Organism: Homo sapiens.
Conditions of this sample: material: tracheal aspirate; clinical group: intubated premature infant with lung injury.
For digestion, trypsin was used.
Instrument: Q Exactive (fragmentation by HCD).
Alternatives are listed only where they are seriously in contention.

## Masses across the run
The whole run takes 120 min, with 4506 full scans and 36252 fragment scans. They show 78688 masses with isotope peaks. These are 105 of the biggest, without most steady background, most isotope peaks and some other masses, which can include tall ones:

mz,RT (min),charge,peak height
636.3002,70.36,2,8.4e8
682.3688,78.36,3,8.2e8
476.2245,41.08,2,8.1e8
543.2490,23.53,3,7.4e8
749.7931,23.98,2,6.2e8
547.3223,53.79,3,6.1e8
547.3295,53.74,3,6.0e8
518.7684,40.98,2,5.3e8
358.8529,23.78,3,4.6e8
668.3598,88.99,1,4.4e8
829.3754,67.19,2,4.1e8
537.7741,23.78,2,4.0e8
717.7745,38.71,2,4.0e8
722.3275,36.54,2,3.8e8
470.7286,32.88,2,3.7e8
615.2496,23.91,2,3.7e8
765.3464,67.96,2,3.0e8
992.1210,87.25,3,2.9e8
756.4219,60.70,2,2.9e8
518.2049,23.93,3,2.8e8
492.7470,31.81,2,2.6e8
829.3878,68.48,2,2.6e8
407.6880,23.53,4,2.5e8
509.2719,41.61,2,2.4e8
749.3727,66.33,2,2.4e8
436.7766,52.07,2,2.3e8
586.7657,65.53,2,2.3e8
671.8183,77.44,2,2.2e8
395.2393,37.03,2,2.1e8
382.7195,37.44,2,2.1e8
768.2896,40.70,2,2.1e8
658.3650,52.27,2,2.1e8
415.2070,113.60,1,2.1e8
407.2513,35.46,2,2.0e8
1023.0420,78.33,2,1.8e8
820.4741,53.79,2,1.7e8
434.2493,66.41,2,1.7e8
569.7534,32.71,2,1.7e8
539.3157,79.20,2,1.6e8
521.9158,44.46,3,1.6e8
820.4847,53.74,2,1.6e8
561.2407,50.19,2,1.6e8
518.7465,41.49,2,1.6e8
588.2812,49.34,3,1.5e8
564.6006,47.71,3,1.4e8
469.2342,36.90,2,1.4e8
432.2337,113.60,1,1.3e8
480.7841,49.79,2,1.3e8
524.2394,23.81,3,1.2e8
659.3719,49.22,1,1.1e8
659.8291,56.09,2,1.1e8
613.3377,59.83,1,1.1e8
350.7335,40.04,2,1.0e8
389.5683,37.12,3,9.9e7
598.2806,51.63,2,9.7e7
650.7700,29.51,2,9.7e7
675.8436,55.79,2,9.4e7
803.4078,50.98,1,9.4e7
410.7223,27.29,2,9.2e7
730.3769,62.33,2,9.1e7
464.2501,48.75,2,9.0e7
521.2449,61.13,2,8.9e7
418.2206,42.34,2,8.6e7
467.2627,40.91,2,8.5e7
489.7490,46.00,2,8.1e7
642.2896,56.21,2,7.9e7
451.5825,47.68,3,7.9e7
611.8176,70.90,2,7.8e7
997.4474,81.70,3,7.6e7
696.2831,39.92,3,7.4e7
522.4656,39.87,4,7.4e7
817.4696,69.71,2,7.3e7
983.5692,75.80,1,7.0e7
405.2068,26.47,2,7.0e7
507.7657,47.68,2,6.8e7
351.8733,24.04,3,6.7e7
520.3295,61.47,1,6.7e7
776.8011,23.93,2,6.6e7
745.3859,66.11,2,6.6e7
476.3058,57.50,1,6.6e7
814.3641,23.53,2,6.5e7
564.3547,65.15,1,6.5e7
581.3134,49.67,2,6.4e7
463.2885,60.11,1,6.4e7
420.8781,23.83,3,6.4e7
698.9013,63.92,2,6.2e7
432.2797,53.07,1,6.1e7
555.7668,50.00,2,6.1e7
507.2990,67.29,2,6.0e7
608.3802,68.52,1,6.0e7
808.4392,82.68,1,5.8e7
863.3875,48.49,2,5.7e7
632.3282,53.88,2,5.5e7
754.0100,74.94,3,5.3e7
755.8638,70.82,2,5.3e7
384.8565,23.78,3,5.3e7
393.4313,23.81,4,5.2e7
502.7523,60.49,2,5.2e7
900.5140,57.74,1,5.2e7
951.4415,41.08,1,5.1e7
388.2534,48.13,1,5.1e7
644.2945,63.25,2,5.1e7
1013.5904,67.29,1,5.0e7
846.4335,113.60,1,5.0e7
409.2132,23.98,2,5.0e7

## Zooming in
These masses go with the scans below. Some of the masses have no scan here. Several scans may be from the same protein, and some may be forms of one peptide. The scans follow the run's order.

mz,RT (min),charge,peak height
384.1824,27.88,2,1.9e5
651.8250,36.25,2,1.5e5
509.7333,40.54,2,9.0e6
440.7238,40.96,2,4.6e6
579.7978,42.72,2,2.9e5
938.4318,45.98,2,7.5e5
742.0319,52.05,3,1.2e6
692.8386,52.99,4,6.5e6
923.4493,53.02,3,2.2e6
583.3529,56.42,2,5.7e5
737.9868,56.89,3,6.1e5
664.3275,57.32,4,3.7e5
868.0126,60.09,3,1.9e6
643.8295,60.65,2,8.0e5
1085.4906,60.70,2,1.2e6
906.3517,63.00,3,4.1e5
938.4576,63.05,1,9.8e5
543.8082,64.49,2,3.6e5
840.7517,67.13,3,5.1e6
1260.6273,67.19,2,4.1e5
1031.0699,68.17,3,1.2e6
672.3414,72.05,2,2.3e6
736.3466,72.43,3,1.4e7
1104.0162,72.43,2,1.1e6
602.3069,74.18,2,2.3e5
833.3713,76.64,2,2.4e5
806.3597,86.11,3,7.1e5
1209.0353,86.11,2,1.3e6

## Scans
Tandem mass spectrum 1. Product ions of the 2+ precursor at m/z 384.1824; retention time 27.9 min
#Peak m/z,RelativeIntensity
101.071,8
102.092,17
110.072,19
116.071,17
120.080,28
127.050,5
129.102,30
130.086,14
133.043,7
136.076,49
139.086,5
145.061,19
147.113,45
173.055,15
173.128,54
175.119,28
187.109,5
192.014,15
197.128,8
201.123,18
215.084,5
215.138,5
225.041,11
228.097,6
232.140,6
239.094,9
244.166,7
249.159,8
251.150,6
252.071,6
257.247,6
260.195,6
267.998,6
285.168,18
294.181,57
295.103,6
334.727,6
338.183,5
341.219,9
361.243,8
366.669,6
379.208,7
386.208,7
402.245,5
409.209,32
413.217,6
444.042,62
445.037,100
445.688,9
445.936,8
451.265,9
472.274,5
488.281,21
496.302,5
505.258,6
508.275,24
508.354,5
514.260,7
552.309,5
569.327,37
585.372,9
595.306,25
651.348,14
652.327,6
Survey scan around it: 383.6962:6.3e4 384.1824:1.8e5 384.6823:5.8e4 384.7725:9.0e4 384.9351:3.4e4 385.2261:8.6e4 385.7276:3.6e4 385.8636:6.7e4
Peptide call: DGSVDFK, high
Source protein: Fibrinogen gamma chain (FGG, P02679)
What each peak is: 120.080 -> imm F | 129.102 -> y1-H2O | 130.086 -> y1-NH3 | 145.061 -> a2 | 147.113 -> y1 | 173.055 -> b2 | 294.181 -> y2 | 409.209 -> y3 | 508.275 -> y4 | 595.306 -> y5 | 652.327 -> y6

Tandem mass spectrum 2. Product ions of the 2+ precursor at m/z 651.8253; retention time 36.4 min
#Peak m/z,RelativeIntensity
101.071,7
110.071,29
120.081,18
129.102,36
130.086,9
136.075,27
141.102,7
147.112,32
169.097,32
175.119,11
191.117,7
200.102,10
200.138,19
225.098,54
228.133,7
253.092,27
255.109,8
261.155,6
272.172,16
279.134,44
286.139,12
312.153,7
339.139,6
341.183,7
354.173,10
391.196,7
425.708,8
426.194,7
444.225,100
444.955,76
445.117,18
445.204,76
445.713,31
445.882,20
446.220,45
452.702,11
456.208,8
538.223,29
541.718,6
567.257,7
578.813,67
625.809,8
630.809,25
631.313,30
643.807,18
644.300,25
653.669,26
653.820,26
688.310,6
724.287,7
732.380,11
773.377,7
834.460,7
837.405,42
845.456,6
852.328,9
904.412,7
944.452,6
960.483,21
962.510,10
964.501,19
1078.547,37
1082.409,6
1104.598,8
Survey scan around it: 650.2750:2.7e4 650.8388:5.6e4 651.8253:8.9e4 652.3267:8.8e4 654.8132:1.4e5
Peptide call: SHNFQLESVNK, low
Source protein: Golgi membrane protein 1 (GOLM1, Q8NBJ4), if the peptide is right
What each peak is: 101.071 -> imm Q | 110.071 -> imm H | 120.081 -> imm F | 129.102 -> y1-H2O | 130.086 -> y1-NH3 | 147.112 -> y1 | 225.098 -> b2 | 261.155 -> y2 | 339.139 -> b3 | 964.501 -> y8 | 1078.547 -> y9

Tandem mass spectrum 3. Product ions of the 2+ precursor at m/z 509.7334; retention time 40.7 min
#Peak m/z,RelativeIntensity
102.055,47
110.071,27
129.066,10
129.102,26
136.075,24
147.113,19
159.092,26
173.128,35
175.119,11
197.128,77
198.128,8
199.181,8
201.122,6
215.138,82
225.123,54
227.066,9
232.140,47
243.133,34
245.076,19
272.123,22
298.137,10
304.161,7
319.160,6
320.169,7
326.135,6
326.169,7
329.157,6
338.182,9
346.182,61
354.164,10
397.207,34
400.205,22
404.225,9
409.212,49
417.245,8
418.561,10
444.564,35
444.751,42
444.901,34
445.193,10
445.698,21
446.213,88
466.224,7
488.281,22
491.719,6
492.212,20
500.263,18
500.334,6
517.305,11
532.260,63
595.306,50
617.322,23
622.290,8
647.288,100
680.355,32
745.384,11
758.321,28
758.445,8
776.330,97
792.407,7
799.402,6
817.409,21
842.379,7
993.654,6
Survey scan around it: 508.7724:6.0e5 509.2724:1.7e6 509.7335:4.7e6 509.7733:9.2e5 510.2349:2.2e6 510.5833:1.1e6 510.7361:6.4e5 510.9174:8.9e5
Peptide call: ELEDWNGR, high
Source protein: Fibrinogen gamma chain (FGG, P02679)
What each peak is: 102.055 -> a1 | 159.092 -> imm W | 175.119 -> y1 | 215.138 -> a2 | 225.123 -> b2-H2O | 227.066 -> int(ED-H2O) | 232.140 -> y2 | 243.133 -> b2 | 245.076 -> int(ED) | 329.157 -> y3-NH3 | 346.182 -> y3 | 354.164 -> b3-H2O | 532.260 -> y4 | 647.288 -> y5 | 758.321 -> y6-H2O | 776.330 -> y6

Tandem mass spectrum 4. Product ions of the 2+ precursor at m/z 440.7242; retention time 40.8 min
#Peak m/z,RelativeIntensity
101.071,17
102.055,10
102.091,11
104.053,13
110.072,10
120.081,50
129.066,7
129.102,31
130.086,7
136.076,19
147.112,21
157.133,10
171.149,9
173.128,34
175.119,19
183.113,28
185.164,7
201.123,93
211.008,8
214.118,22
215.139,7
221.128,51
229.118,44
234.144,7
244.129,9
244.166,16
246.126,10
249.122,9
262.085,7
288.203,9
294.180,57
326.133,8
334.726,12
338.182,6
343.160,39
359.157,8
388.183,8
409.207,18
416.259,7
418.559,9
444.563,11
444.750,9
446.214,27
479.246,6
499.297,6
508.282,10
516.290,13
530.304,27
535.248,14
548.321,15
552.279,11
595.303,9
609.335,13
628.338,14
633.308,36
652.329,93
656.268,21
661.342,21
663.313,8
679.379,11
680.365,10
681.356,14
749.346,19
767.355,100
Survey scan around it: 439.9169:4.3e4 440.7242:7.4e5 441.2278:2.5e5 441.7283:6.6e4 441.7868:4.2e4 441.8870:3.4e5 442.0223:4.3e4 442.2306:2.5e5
Relative to scan 1, this peptide measures about 113.08 Da heavier. Shared peaks include scan 1's y1, y2, y3, y5 and y6.
Peptide call: LDGSVDFK, high
Source protein: Fibrinogen gamma chain (FGG, P02679)
What each peak is: 120.081 -> imm F | 129.102 -> y1-H2O | 130.086 -> y1-NH3 | 147.112 -> y1 | 201.123 -> a2 | 229.118 -> b2 | 244.129 -> int(GSV) | 246.126 -> y4-NH3^2 | 294.180 -> y2 | 359.157 -> int(DGSV) | 409.207 -> y3 | 595.303 -> y5 | 652.329 -> y6 | 749.346 -> y7-H2O | 767.355 -> y7

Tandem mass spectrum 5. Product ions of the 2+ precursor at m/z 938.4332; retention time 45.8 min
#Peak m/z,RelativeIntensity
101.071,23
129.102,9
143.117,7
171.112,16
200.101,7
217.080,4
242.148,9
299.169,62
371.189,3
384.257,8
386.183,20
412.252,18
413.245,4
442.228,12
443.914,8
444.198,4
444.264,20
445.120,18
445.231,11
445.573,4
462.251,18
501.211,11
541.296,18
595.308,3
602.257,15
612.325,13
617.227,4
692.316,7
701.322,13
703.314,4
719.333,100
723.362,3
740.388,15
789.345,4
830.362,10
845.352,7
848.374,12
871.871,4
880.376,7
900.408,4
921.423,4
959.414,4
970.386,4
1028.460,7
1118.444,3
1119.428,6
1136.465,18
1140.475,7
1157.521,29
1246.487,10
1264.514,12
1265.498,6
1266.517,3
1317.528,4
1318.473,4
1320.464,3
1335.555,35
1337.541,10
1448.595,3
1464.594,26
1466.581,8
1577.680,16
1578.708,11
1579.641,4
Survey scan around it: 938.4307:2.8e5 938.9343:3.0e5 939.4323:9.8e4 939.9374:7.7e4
Peptide call: VAQLEAQC(cam)QEPC(cam)KDTV, high
Source protein: Fibrinogen gamma chain (FGG, P02679)
What each peak is: 101.071 -> imm Q | 143.117 -> a2 | 171.112 -> b2 | 200.101 -> int(AQ) | 217.080 -> int(DT) | 242.148 -> int(QL) | 299.169 -> b3 | 371.189 -> int(QLE) | 384.257 -> a4 | 386.183 -> int(PC(cam)K) | 412.252 -> b4 | 442.228 -> int(AQLE) | 445.231 -> y4-NH3 | 462.251 -> y4 | 501.211 -> int(PC(cam)KD) | 541.296 -> b5 | 595.308 -> b6-NH3 | 602.257 -> int(PC(cam)KDT) | 612.325 -> b6 | 701.322 -> y6-H2O | 719.333 -> y6 | 723.362 -> b7-NH3 | 740.388 -> b7 | 789.345 -> y13^2 | 830.362 -> y7-H2O | 848.374 -> y7 | 880.376 -> y15-NH3^2 | 900.408 -> b8 | 959.414 -> y8-NH3 | 1118.444 -> y9-H2O | 1119.428 -> y9-NH3 | 1136.465 -> y9 | 1140.475 -> b10-NH3 | 1157.521 -> b10 | 1264.514 -> y10 | 1317.528 -> y11-H2O | 1335.555 -> y11 | 1464.594 -> y12 | 1577.680 -> y13

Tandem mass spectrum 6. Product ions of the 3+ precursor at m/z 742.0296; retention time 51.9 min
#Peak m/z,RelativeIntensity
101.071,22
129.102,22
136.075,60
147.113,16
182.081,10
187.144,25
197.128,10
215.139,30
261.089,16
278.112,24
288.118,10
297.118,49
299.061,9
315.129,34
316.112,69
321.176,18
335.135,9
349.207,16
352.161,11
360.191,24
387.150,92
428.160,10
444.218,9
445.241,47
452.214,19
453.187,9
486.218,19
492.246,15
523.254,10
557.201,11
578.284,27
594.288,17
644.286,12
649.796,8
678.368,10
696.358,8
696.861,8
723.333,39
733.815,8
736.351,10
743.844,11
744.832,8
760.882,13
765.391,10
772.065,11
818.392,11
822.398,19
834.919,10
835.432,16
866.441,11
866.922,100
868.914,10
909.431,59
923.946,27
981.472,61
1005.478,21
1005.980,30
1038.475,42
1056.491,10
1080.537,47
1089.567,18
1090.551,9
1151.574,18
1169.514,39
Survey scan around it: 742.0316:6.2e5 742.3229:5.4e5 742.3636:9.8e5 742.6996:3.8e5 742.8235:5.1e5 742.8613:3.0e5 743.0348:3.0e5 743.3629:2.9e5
Peptide call: LTYNPDESSKPNM(ox)IDAATLK, fairly high
Source protein: Fibrinogen gamma chain (FGG, P02679)
What each peak is: 129.102 -> y1-H2O | 136.075 -> imm Y | 147.113 -> y1 | 187.144 -> a2 | 197.128 -> b2-H2O | 215.139 -> b2 | 360.191 -> b3-H2O | 492.246 -> b4 | 644.286 -> int(PDESSK) | 696.358 -> y13^2 | 696.861 -> y13^2 isotope | 736.351 -> p-NH3^3 | 760.882 -> y14^2 | 818.392 -> y15^2 | 866.922 -> y16^2 | 923.946 -> y17^2 | 1005.478 -> y18^2 | 1005.980 -> y18^2 isotope | 1089.567 -> y10

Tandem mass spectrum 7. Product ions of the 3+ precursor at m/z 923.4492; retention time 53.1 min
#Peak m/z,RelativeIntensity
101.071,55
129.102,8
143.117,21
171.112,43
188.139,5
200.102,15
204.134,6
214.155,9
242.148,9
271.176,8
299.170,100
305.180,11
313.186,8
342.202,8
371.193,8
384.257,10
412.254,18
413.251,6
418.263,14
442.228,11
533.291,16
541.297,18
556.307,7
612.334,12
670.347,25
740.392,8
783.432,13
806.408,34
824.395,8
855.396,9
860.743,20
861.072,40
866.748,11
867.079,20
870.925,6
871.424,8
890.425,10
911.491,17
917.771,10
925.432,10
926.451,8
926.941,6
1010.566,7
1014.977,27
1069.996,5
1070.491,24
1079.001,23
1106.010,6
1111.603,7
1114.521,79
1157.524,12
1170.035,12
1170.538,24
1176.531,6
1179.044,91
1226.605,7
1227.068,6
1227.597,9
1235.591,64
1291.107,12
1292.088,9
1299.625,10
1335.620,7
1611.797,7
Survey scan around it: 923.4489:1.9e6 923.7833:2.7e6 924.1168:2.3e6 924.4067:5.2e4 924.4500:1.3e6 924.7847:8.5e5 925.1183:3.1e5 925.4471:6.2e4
Relative to scan 5, this peptide measures about 892.47 Da heavier. Recurring here: scan 5's b2, b3, b4, b5, b6, b7 and b10. Shifted by that mass, divided by the ion's charge: that scan's y6 to 1611.797 (y14 here), y13^2 to 1235.591 (y21^2 here).
Peptide call: VAQLEAQC(cam)QEPC(cam)KDTVQIHDITGK, high
Source protein: Fibrinogen gamma chain (FGG, P02679)
What each peak is: 101.071 -> imm Q | 129.102 -> y1-H2O | 143.117 -> a2 | 171.112 -> b2 | 200.102 -> int(AQ) | 204.134 -> y2 | 214.155 -> int(QL-CO) | 242.148 -> int(QL) | 271.176 -> a3 | 299.170 -> b3 | 305.180 -> y3 | 313.186 -> int(AQL) | 371.193 -> int(QLE) | 384.257 -> a4 | 412.254 -> b4 | 418.263 -> y4 | 442.228 -> int(AQLE) | 533.291 -> y5 | 541.297 -> b5 | 556.307 -> y10^2 | 612.334 -> b6 | 670.347 -> y6 | 740.392 -> b7 | 783.432 -> y7 | 806.408 -> y14^2 | 866.748 -> y22^3 | 867.079 -> y22^3 isotope | 870.925 -> y15^2 | 871.424 -> y15^2 isotope | 890.425 -> y23^3 | 911.491 -> y8 | 917.771 -> p-NH3^3 | 926.451 -> y16-NH3^2 | 1010.566 -> y9 | 1014.977 -> y17^2 | 1069.996 -> y18-H2O^2 | 1070.491 -> y18-NH3^2 | 1079.001 -> y18^2 | 1106.010 -> y19-NH3^2 | 1111.603 -> y10 | 1114.521 -> y19^2 | 1157.524 -> b10 | 1170.035 -> y20-H2O^2 | 1170.538 -> y20-NH3^2 | 1179.044 -> y20^2 | 1227.068 -> y21-NH3^2 | 1235.591 -> y21^2 | 1291.107 -> y22-NH3^2 | 1299.625 -> y22^2 | 1611.797 -> y14

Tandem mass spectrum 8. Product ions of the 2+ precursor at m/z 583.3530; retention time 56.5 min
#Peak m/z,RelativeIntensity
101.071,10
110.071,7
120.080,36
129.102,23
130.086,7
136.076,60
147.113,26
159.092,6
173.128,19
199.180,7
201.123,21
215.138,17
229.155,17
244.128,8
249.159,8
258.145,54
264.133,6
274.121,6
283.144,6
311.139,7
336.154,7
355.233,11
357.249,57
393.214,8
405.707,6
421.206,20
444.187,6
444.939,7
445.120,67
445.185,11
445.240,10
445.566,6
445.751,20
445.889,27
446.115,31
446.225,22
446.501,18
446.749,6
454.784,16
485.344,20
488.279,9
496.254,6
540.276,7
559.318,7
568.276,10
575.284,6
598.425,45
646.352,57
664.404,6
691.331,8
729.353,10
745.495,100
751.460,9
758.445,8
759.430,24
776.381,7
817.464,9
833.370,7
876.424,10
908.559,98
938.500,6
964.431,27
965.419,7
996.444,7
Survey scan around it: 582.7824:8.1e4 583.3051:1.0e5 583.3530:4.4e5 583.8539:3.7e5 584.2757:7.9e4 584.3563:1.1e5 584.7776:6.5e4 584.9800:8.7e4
Peptide call: SGLYFIKPLK, high
Source protein: Fibrinogen gamma chain (FGG, P02679)
What each peak is: 120.080 -> imm F | 129.102 -> y1-H2O | 130.086 -> y1-NH3 | 136.076 -> imm Y | 147.113 -> y1 | 258.145 -> b3 | 283.144 -> int(YF-CO) | 311.139 -> int(YF) | 357.249 -> y3 | 393.214 -> a4 | 421.206 -> b4 | 445.240 -> b8-NH3^2 | 454.784 -> y7^2 | 485.344 -> y4 | 568.276 -> b5 | 598.425 -> y5 | 745.495 -> y6 | 908.559 -> y7

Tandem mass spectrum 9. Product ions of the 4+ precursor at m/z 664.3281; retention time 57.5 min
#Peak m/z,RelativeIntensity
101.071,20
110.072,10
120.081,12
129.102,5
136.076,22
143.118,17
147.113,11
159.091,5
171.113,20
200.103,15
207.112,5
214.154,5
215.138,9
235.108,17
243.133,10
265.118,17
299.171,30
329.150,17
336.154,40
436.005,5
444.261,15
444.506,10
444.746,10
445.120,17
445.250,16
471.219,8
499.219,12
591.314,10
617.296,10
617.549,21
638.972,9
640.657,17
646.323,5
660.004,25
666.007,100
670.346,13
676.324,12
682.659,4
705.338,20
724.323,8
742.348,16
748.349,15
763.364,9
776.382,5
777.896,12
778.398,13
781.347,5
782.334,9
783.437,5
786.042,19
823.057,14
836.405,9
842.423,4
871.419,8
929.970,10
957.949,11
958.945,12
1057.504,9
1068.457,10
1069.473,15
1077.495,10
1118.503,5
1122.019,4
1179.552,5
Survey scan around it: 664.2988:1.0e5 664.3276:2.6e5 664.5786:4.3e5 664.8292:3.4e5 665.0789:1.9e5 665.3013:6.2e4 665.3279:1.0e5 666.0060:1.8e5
Against scan 7, the neutral mass is about 114.04 Da lighter. Recurring here: that scan's b2, b3, y6 and y7. Moved by the same mass, divided by the ion's charge: scan 7's y17^2 to 957.949, y19^2 to 1057.504, y20^2 to 1122.019.
Peptide call: VAQLEAQCQEPCKDTVQIHDITGK, fairly high
Source protein: Fibrinogen gamma chain (FGG, P02679)
What each peak is: 101.071 -> imm Q | 110.072 -> imm H | 129.102 -> y1-H2O | 143.118 -> a2 | 147.113 -> y1 | 171.113 -> b2 | 299.171 -> b3 | 638.972 -> y17^3 | 670.346 -> y6 | 705.338 -> y19^3 | 748.349 -> y20^3 | 777.896 -> y14^2 | 778.398 -> y14^2 isotope | 783.437 -> y7 | 786.042 -> y21^3 | 842.423 -> y15^2 | 957.949 -> y17^2 | 1057.504 -> y19^2 | 1122.019 -> y20^2 | 1179.552 -> b11-H2O

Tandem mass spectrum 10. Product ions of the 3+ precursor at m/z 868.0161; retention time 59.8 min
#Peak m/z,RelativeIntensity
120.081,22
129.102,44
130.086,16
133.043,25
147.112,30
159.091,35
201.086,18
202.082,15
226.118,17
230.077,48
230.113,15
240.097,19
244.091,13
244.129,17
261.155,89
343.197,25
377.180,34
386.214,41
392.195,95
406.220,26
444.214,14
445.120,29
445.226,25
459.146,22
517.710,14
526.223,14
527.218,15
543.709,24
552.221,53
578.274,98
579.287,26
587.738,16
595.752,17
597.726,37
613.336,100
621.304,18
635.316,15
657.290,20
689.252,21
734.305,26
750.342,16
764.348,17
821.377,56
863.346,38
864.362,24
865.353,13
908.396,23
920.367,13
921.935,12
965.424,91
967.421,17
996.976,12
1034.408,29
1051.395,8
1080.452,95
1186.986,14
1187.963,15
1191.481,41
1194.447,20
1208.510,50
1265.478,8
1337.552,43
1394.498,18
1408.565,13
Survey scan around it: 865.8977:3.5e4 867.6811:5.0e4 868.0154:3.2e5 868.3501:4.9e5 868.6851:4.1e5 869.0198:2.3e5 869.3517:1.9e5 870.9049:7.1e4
Peptide call: NDNDKFEGNC(cam)AEQDGSGWWMNK, high
Source protein: Fibrinogen gamma chain (FGG, P02679)
What each peak is: 120.081 -> imm F | 129.102 -> y1-H2O | 130.086 -> y1-NH3 | 133.043 -> imm C(cam) | 147.112 -> y1 | 159.091 -> imm W | 201.086 -> int(AE) | 202.082 -> a2 | 230.077 -> b2 | 244.091 -> int(QD) | 244.129 -> y2-NH3 | 261.155 -> y2 | 392.195 -> y3 | 459.146 -> b4 | 517.710 -> b9^2 | 578.274 -> y4 | 595.752 -> y10-H2O^2 | 597.726 -> b10^2 | 689.252 -> b12-NH3^2 | 734.305 -> b6 | 764.348 -> y5 | 821.377 -> y6 | 863.346 -> b7 | 908.396 -> y7 | 920.367 -> b8 | 965.424 -> y8 | 1034.408 -> b9 | 1080.452 -> y9 | 1186.986 -> y20^2 | 1191.481 -> y10-NH3 | 1194.447 -> b10 | 1208.510 -> y10 | 1265.478 -> b11 | 1337.552 -> y11

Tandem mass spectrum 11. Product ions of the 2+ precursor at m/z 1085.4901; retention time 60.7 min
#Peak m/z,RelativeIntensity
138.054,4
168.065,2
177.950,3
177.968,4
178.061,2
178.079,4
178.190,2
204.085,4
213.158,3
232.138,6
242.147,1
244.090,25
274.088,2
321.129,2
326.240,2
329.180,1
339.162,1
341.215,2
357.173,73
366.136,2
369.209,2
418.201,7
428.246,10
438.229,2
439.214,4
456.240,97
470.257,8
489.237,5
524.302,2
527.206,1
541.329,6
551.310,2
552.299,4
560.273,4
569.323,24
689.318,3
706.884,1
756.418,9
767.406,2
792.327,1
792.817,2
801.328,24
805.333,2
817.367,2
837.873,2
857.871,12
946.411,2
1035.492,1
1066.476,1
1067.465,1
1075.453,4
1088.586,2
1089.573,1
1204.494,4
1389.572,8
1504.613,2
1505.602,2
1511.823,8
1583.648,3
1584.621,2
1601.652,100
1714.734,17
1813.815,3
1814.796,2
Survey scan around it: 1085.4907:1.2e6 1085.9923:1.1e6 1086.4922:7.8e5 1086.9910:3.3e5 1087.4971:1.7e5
Peptide call: DQLVIPDGQEEEQEAAGEGR, high
Source protein: Golgi membrane protein 1 (GOLM1, Q8NBJ4)
What each peak is: 213.158 -> int(LV) | 232.138 -> y2 | 242.147 -> int(QL) | 244.090 -> b2 | 326.240 -> int(LVI) | 329.180 -> a3 | 339.162 -> b3-H2O | 341.215 -> int(QLV) | 357.173 -> b3 | 418.201 -> y4 | 428.246 -> a4 | 438.229 -> b4-H2O | 439.214 -> b4-NH3 | 456.240 -> b4 | 489.237 -> y5 | 527.206 -> int(PDGQE) | 541.329 -> a5 | 551.310 -> b5-H2O | 552.299 -> b5-NH3 | 560.273 -> y6 | 569.323 -> b5 | 689.318 -> y7 | 792.327 -> y15-H2O^2 | 792.817 -> y15-NH3^2 | 801.328 -> y15^2 | 817.367 -> y8 | 857.871 -> y16^2 | 946.411 -> y9 | 1075.453 -> y10 | 1204.494 -> y11 | 1389.572 -> y13 | 1583.648 -> y15-H2O | 1584.621 -> y15-NH3 | 1601.652 -> y15 | 1714.734 -> y16 | 1813.815 -> y17

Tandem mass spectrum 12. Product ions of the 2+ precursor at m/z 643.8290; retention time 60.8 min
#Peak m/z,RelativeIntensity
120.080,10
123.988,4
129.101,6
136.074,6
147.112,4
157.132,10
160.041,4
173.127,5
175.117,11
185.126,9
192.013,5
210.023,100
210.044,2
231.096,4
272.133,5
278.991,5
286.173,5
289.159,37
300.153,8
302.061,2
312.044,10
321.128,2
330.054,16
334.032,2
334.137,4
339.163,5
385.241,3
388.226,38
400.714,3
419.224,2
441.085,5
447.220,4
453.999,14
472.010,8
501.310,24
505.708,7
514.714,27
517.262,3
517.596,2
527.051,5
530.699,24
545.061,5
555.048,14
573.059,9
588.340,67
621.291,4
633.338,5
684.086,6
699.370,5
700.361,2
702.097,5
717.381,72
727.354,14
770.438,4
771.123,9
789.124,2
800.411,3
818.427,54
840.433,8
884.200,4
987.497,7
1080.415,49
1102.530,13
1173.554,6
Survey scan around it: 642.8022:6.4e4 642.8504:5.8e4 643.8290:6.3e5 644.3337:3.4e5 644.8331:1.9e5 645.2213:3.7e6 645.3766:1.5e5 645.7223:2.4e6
Peptide call: IADFLSTYQTK, medium
Source protein: Fibrinogen gamma chain (FGG, P02679), if the peptide is right
What each peak is: 120.080 -> imm F | 129.101 -> y1-H2O | 136.074 -> imm Y | 147.112 -> y1 | 157.132 -> a2 | 185.126 -> b2 | 300.153 -> b3 | 419.224 -> a4 | 447.220 -> b4 | 727.354 -> y6 | 840.433 -> y7 | 987.497 -> y8 | 1102.530 -> y9 | 1173.554 -> y10

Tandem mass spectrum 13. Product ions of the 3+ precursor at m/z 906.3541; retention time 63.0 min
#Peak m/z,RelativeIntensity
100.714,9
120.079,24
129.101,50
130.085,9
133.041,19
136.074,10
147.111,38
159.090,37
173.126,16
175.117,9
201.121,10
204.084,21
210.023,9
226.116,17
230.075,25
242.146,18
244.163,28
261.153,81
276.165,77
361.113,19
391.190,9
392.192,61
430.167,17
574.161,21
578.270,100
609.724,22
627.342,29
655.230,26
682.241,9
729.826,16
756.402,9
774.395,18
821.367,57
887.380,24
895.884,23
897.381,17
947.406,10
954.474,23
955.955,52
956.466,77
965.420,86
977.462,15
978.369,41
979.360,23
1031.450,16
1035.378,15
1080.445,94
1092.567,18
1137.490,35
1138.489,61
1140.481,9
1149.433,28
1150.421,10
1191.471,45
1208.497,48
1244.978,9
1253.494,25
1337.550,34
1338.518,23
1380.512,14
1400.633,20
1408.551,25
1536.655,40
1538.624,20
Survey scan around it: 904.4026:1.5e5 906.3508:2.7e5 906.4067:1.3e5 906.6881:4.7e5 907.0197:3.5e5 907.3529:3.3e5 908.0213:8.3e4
Against scan 10, the neutral mass is about 115.01 Da heavier. The peaks in common include scan 10's y2, y3, y4, y6, y8, y9, y10 and y11. Moved by the same mass, divided by the ion's charge: that scan's b7 to 978.369 (b8 here), b9 to 1149.433 (b10 here), b10^2 to 655.230 (b11^2 here).
Peptide call: DNDNDKFEGNC(cam)AEQDGSGWWMNK, high
Source protein: Fibrinogen gamma chain (FGG, P02679)
What each peak is: 120.079 -> imm F | 129.101 -> y1-H2O | 130.085 -> y1-NH3 | 133.041 -> imm C(cam) | 147.111 -> y1 | 159.090 -> imm W | 230.075 -> b2 | 261.153 -> y2 | 361.113 -> int(C(cam)AE) | 392.192 -> y3 | 578.270 -> y4 | 655.230 -> b11^2 | 682.241 -> b12-NH3^2 | 821.367 -> y6 | 947.406 -> y8-H2O | 965.420 -> y8 | 978.369 -> b8 | 1080.445 -> y9 | 1149.433 -> b10 | 1191.471 -> y10-NH3 | 1208.497 -> y10 | 1337.550 -> y11

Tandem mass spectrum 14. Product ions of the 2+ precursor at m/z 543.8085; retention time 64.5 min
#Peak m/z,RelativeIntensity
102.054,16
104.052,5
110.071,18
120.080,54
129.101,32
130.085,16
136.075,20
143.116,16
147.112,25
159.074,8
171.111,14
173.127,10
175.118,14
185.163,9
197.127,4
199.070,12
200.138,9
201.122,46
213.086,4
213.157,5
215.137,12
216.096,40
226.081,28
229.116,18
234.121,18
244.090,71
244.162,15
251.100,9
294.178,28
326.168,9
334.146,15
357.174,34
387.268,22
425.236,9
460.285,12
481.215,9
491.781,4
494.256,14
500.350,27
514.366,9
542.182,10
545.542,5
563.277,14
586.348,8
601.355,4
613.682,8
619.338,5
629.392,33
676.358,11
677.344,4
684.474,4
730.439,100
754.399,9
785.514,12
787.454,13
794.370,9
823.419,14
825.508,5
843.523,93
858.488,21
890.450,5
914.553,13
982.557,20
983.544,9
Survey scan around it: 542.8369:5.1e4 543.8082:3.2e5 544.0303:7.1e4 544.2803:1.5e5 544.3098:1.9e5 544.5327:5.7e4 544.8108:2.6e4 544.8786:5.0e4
Peptide call: NELTEILVR, high
Source protein: Programmed cell death 6-interacting protein (PDCD6IP, Q8WUM4)
What each peak is: 102.054 -> imm E | 175.118 -> y1 | 216.096 -> a2 | 226.081 -> b2-H2O | 244.090 -> b2 | 357.174 -> b3 | 387.268 -> y3 | 500.350 -> y4 | 629.392 -> y5 | 730.439 -> y6 | 825.508 -> y7-H2O | 843.523 -> y7

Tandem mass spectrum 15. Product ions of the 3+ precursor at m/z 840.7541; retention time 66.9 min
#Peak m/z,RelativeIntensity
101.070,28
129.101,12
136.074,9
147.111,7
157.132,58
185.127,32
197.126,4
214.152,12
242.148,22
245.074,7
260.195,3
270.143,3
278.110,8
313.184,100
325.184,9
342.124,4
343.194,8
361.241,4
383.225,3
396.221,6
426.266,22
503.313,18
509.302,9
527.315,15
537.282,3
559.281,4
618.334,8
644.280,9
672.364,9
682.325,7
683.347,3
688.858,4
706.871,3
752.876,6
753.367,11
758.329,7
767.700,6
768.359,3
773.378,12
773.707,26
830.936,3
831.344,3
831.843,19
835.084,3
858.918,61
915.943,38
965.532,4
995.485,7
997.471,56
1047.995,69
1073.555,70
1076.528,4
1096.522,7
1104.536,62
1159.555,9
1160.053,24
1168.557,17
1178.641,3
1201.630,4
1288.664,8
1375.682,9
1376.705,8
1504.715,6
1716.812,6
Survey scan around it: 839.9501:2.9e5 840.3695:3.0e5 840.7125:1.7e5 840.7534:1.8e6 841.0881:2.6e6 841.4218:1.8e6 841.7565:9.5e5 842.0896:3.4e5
Peptide call: AIQLTYNPDESSKPNMIDAATLK, high
Source protein: Fibrinogen gamma chain (FGG, P02679)
What each peak is: 101.070 -> imm Q | 129.101 -> y1-H2O | 136.074 -> imm Y | 147.111 -> y1 | 157.132 -> a2 | 185.127 -> b2 | 214.152 -> int(IQ-CO) | 242.148 -> int(IQ) | 245.074 -> int(DE) | 260.195 -> y2 | 278.110 -> int(YN) | 313.184 -> b3 | 325.184 -> int(QLT-H2O) | 342.124 -> int(PDE) | 343.194 -> int(QLT) | 361.241 -> y3 | 426.266 -> b4 | 503.313 -> y5 | 509.302 -> b5-H2O | 527.315 -> b5 | 537.282 -> y10^2 | 618.334 -> y6 | 644.280 -> int(PDESSK) | 672.364 -> b6-H2O | 752.876 -> y14^2 | 835.084 -> p-NH3^3 | 858.918 -> y16^2 | 915.943 -> y17^2 | 997.471 -> y18^2 | 1047.995 -> y19^2 | 1073.555 -> y10 | 1104.536 -> y20^2 | 1159.555 -> y21-H2O^2 | 1160.053 -> y21-NH3^2 | 1168.557 -> y21^2

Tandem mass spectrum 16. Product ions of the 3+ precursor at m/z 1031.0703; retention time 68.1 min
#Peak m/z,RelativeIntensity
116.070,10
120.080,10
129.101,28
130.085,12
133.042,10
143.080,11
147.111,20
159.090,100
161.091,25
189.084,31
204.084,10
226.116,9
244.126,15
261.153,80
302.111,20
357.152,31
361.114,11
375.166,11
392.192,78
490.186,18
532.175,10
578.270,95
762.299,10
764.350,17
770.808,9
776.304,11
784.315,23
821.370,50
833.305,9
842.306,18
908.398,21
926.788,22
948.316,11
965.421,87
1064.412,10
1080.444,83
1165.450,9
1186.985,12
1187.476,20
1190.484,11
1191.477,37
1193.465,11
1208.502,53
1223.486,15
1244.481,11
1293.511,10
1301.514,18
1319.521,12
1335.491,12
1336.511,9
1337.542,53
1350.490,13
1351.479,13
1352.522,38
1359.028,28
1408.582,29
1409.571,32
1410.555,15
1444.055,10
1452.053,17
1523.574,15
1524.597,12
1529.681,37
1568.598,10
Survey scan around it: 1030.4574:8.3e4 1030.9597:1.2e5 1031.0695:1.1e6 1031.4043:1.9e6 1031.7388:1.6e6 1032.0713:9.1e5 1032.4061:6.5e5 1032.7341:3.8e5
Compared with scan 13, the neutral mass is about 374.15 Da heavier. The peaks in common include that scan's y2, y3, y4, y6, y8, y9, y10 and y11. Moved by the same mass, divided by the ion's charge: that scan's b8 to 1352.522 (b11 here), b10 to 1523.574 (b13 here), b11^2 to 842.306 (b14^2 here).
Peptide call: STWDNDNDKFEGNC(cam)AEQDGSGWWMNK, high
Source protein: Fibrinogen gamma chain (FGG, P02679)
What each peak is: 120.080 -> imm F | 129.101 -> y1-H2O | 130.085 -> y1-NH3 | 133.042 -> imm C(cam) | 147.111 -> y1 | 159.090 -> imm W | 161.091 -> a2 | 189.084 -> b2 | 244.126 -> y2-NH3 | 261.153 -> y2 | 302.111 -> int(WD) | 357.152 -> b3-H2O | 361.114 -> int(C(cam)AE) | 375.166 -> b3 | 392.192 -> y3 | 490.186 -> b4 | 578.270 -> y4 | 762.299 -> b13^2 | 764.350 -> y5 | 776.304 -> y13-NH3^2 | 821.370 -> y6 | 833.305 -> b7 | 842.306 -> b14^2 | 908.398 -> y7 | 948.316 -> b8 | 965.421 -> y8 | 1080.444 -> y9 | 1186.985 -> y20^2 | 1190.484 -> y10-H2O | 1191.477 -> y10-NH3 | 1208.502 -> y10 | 1223.486 -> b10 | 1244.481 -> y21^2 | 1301.514 -> y22^2 | 1319.521 -> y11-H2O | 1335.491 -> b11-NH3 | 1337.542 -> y11 | 1350.490 -> b23^2 | 1352.522 -> b11 | 1359.028 -> y23^2 | 1408.582 -> y12 | 1452.053 -> y24^2 | 1523.574 -> b13 | 1568.598 -> y13

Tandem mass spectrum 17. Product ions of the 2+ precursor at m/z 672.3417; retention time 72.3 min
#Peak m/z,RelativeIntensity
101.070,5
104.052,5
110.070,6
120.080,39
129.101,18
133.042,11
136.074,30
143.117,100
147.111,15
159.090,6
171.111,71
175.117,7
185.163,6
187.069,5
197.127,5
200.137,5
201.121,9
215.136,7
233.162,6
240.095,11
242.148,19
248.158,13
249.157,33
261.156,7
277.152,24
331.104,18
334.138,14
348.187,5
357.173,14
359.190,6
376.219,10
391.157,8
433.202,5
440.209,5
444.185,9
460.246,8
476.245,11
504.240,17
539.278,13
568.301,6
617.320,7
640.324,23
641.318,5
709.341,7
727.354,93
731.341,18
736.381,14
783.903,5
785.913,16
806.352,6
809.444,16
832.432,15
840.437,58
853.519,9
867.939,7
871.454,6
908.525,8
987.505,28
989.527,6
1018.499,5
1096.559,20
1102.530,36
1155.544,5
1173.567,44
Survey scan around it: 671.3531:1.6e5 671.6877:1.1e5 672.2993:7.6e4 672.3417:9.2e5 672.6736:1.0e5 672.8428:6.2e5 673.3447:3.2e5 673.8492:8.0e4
Peptide call: GIADFLSTYQTK, high
Source protein: Fibrinogen gamma chain (FGG, P02679)
What each peak is: 101.070 -> imm Q | 120.080 -> imm F | 129.101 -> y1-H2O | 136.074 -> imm Y | 143.117 -> a2 | 147.111 -> y1 | 171.111 -> b2 | 187.069 -> int(AD) | 201.121 -> int(LS) | 233.162 -> int(FL-CO) | 242.148 -> b3 | 248.158 -> y2 | 261.156 -> int(FL) | 334.138 -> int(ADF) | 348.187 -> int(FLS) | 357.173 -> b4 | 359.190 -> y3-NH3 | 376.219 -> y3 | 476.245 -> a5 | 504.240 -> b5 | 539.278 -> y4 | 617.320 -> b6 | 640.324 -> y5 | 709.341 -> y6-H2O | 727.354 -> y6 | 840.437 -> y7 | 987.505 -> y8 | 1102.530 -> y9 | 1173.567 -> y10

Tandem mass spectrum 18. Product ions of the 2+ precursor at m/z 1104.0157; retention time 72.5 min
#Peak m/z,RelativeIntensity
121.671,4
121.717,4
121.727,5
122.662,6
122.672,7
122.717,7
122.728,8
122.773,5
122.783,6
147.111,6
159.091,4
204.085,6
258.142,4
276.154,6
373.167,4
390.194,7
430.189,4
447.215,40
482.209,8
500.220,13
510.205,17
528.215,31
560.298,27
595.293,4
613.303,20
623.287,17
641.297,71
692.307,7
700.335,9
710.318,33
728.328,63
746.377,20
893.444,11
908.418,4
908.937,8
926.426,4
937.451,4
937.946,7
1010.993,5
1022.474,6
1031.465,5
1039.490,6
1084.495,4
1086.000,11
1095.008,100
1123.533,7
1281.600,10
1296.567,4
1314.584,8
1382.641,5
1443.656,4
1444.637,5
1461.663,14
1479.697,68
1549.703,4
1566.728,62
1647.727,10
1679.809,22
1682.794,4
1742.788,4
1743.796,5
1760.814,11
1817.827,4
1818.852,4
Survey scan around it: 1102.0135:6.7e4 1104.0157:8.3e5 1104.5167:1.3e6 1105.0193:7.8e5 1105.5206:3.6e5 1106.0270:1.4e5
Peptide call: EGFGHLSPTGTTEFWLGNEK, high
Source protein: Fibrinogen gamma chain (FGG, P02679)
What each peak is: 147.111 -> y1 | 159.091 -> imm W | 258.142 -> y2-H2O | 276.154 -> y2 | 373.167 -> y3-NH3 | 390.194 -> y3 | 430.189 -> y4-NH3 | 447.215 -> y4 | 500.220 -> a5 | 510.205 -> b5-H2O | 528.215 -> b5 | 560.298 -> y5 | 613.303 -> a6 | 623.287 -> b6-H2O | 641.297 -> b6 | 700.335 -> a7 | 710.318 -> b7-H2O | 728.328 -> b7 | 746.377 -> y6 | 893.444 -> y7 | 908.418 -> b9-H2O | 908.937 -> y16^2 | 926.426 -> b9 | 937.451 -> y17^2 | 937.946 -> y17^2 isotope | 1022.474 -> y8 | 1039.490 -> y19^2 | 1084.495 -> b11 | 1095.008 -> p-H2O^2 | 1123.533 -> y9 | 1281.600 -> y11 | 1296.567 -> b13-H2O | 1314.584 -> b13 | 1382.641 -> y12 | 1461.663 -> b14 | 1479.697 -> y13 | 1549.703 -> y14-NH3 | 1566.728 -> y14 | 1647.727 -> b15 | 1679.809 -> y15 | 1742.788 -> b16-H2O | 1743.796 -> b16-H2O isotope | 1760.814 -> b16 | 1817.827 -> b17

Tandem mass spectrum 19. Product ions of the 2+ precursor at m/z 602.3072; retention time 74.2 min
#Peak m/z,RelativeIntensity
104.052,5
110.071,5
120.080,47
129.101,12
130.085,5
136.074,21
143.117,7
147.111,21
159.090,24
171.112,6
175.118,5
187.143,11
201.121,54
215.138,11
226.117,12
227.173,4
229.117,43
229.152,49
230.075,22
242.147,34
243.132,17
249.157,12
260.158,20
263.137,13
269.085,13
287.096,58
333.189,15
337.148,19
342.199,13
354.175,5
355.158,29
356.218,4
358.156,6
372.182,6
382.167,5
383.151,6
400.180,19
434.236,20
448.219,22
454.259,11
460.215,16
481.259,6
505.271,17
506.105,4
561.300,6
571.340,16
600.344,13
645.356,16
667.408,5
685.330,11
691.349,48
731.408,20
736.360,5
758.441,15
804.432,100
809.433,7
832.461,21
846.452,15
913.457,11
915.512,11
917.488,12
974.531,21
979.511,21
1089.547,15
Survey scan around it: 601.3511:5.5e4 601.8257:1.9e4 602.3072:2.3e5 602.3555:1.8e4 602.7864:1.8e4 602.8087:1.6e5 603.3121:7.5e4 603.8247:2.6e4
Peptide call: DNGIIWATWK, high
Source protein: Fibrinogen gamma chain (FGG, P02679)
What each peak is: 129.101 -> y1-H2O | 130.085 -> y1-NH3 | 147.111 -> y1 | 159.090 -> imm W | 230.075 -> b2 | 269.085 -> b3-H2O | 287.096 -> b3 | 333.189 -> y2 | 372.182 -> a4 | 382.167 -> b4-H2O | 383.151 -> b4-NH3 | 400.180 -> b4 | 434.236 -> y3 | 505.271 -> y4 | 691.349 -> y5 | 804.432 -> y6 | 974.531 -> y8

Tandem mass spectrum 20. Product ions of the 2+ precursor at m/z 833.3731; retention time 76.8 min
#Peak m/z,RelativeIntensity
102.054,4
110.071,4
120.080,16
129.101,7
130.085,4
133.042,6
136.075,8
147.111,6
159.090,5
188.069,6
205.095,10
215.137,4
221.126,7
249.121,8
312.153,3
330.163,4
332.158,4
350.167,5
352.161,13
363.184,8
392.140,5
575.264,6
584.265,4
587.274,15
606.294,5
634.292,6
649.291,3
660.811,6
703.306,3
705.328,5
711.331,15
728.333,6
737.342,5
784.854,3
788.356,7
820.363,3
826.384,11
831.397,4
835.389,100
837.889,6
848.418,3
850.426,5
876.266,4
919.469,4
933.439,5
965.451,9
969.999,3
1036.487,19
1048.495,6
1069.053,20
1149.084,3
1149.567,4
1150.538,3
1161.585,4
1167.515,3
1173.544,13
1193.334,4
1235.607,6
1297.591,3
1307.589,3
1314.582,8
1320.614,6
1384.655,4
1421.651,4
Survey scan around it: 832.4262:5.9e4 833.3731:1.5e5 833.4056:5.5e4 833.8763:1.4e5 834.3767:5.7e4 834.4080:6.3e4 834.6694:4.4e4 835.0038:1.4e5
Peptide call: EGFGHLSPTGTTEFW, low
Source protein: Fibrinogen gamma chain (FGG, P02679), if the peptide is right
What each peak is: 102.054 -> a1 | 110.071 -> imm H | 120.080 -> imm F | 159.090 -> imm W | 205.095 -> y1 | 352.161 -> y2 | 584.265 -> b12-H2O^2 | 728.333 -> b7 | 965.451 -> b10-H2O | 1314.582 -> b13

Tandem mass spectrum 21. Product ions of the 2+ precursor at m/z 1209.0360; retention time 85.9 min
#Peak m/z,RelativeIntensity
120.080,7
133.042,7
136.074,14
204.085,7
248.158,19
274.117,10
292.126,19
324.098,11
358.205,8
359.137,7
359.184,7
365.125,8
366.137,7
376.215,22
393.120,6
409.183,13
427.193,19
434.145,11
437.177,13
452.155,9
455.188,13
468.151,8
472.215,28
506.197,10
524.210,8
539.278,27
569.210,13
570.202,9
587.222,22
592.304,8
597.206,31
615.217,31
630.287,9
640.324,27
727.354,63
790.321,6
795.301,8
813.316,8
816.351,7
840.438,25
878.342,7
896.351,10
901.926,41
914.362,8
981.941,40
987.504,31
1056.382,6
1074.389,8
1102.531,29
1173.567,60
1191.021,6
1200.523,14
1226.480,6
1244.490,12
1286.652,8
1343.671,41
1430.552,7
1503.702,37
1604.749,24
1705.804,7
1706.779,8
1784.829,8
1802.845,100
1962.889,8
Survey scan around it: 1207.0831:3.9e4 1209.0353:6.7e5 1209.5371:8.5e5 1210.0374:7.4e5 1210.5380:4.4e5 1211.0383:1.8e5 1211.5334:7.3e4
Compared with scan 17, this peptide measures about 1073.39 Da heavier. The peaks in common include that scan's y3, y4, y5, y6, y7, y8, y9 and y10. Moved by the same mass: scan 17's b2 to 1244.490 (b11 here), b4 to 1430.552 (b13 here).
Peptide call: FGSYC(cam)PTTC(cam)GIADFLSTYQTK, high
Source protein: Fibrinogen gamma chain (FGG, P02679)
What each peak is: 120.080 -> imm F | 133.042 -> imm C(cam) | 136.074 -> imm Y | 248.158 -> y2 | 274.117 -> b3-H2O | 292.126 -> b3 | 324.098 -> int(YC(cam)) | 358.205 -> y3-H2O | 359.137 -> int(C(cam)PT) | 376.215 -> y3 | 427.193 -> a4 | 437.177 -> b4-H2O | 455.188 -> b4 | 468.151 -> int(GSYC(cam)) | 539.278 -> y4 | 587.222 -> a5 | 597.206 -> b5-H2O | 615.217 -> b5 | 630.287 -> int(PTTC(cam)GI) | 640.324 -> y5 | 727.354 -> y6 | 795.301 -> b7-H2O | 813.316 -> b7 | 840.438 -> y7 | 896.351 -> b8-H2O | 901.926 -> y16^2 | 914.362 -> b8 | 981.941 -> y17^2 | 987.504 -> y8 | 1056.382 -> b9-H2O | 1074.389 -> b9 | 1102.531 -> y9 | 1173.567 -> y10 | 1200.523 -> p-NH3^2 | 1226.480 -> b11-H2O | 1244.490 -> b11 | 1286.652 -> y11 | 1343.671 -> y12 | 1430.552 -> b13 | 1503.702 -> y13 | 1604.749 -> y14 | 1705.804 -> y15 | 1784.829 -> y16-H2O | 1802.845 -> y16 | 1962.889 -> y17

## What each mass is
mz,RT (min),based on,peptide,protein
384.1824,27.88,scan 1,DGSVDFK,FGG
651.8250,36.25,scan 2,SHNFQLESVNK (uncertain),"GOLM1, if the peptide is right"
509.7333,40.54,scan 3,ELEDWNGR,FGG
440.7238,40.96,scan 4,LDGSVDFK,FGG
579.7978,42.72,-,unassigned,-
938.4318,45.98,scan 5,VAQLEAQC(cam)QEPC(cam)KDTV,FGG
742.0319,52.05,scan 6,LTYNPDESSKPNM(ox)IDAATLK,FGG
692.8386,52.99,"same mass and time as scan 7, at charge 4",VAQLEAQC(cam)QEPC(cam)KDTVQIHDITGK,FGG
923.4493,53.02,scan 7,VAQLEAQC(cam)QEPC(cam)KDTVQIHDITGK,FGG
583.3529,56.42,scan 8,SGLYFIKPLK,FGG
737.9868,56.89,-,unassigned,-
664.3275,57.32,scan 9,VAQLEAQCQEPCKDTVQIHDITGK,FGG
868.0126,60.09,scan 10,NDNDKFEGNC(cam)AEQDGSGWWMNK,FGG
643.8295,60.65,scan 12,IADFLSTYQTK (uncertain),"FGG, if the peptide is right"
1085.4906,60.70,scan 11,DQLVIPDGQEEEQEAAGEGR,GOLM1
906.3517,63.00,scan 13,DNDNDKFEGNC(cam)AEQDGSGWWMNK,FGG
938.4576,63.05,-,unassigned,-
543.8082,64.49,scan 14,NELTEILVR,PDCD6IP
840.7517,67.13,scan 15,AIQLTYNPDESSKPNMIDAATLK,FGG
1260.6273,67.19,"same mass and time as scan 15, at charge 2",AIQLTYNPDESSKPNMIDAATLK,FGG
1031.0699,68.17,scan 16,STWDNDNDKFEGNC(cam)AEQDGSGWWMNK,FGG
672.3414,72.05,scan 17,GIADFLSTYQTK,FGG
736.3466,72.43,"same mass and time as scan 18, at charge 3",EGFGHLSPTGTTEFWLGNEK,FGG
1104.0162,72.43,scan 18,EGFGHLSPTGTTEFWLGNEK,FGG
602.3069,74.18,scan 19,DNGIIWATWK,FGG
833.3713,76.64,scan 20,EGFGHLSPTGTTEFW (only a guess),"FGG, if the peptide is right"
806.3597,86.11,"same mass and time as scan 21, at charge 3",FGSYC(cam)PTTC(cam)GIADFLSTYQTK,FGG
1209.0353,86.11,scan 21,FGSYC(cam)PTTC(cam)GIADFLSTYQTK,FGG

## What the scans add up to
- Scans 1, 3, 4, 5, 6, 7, 8, 9, 10, 13, 15, 16, 17, 18, 19 and 21: 15 peptides of Fibrinogen gamma chain (FGG, P02679). These scans cover residues 41-61, 89-111, 154-177, 190-199, 224-231, 239-258, 275-282, 339-364 and 390-399 of its 453 residues. Scans 12 and 20 may belong here too.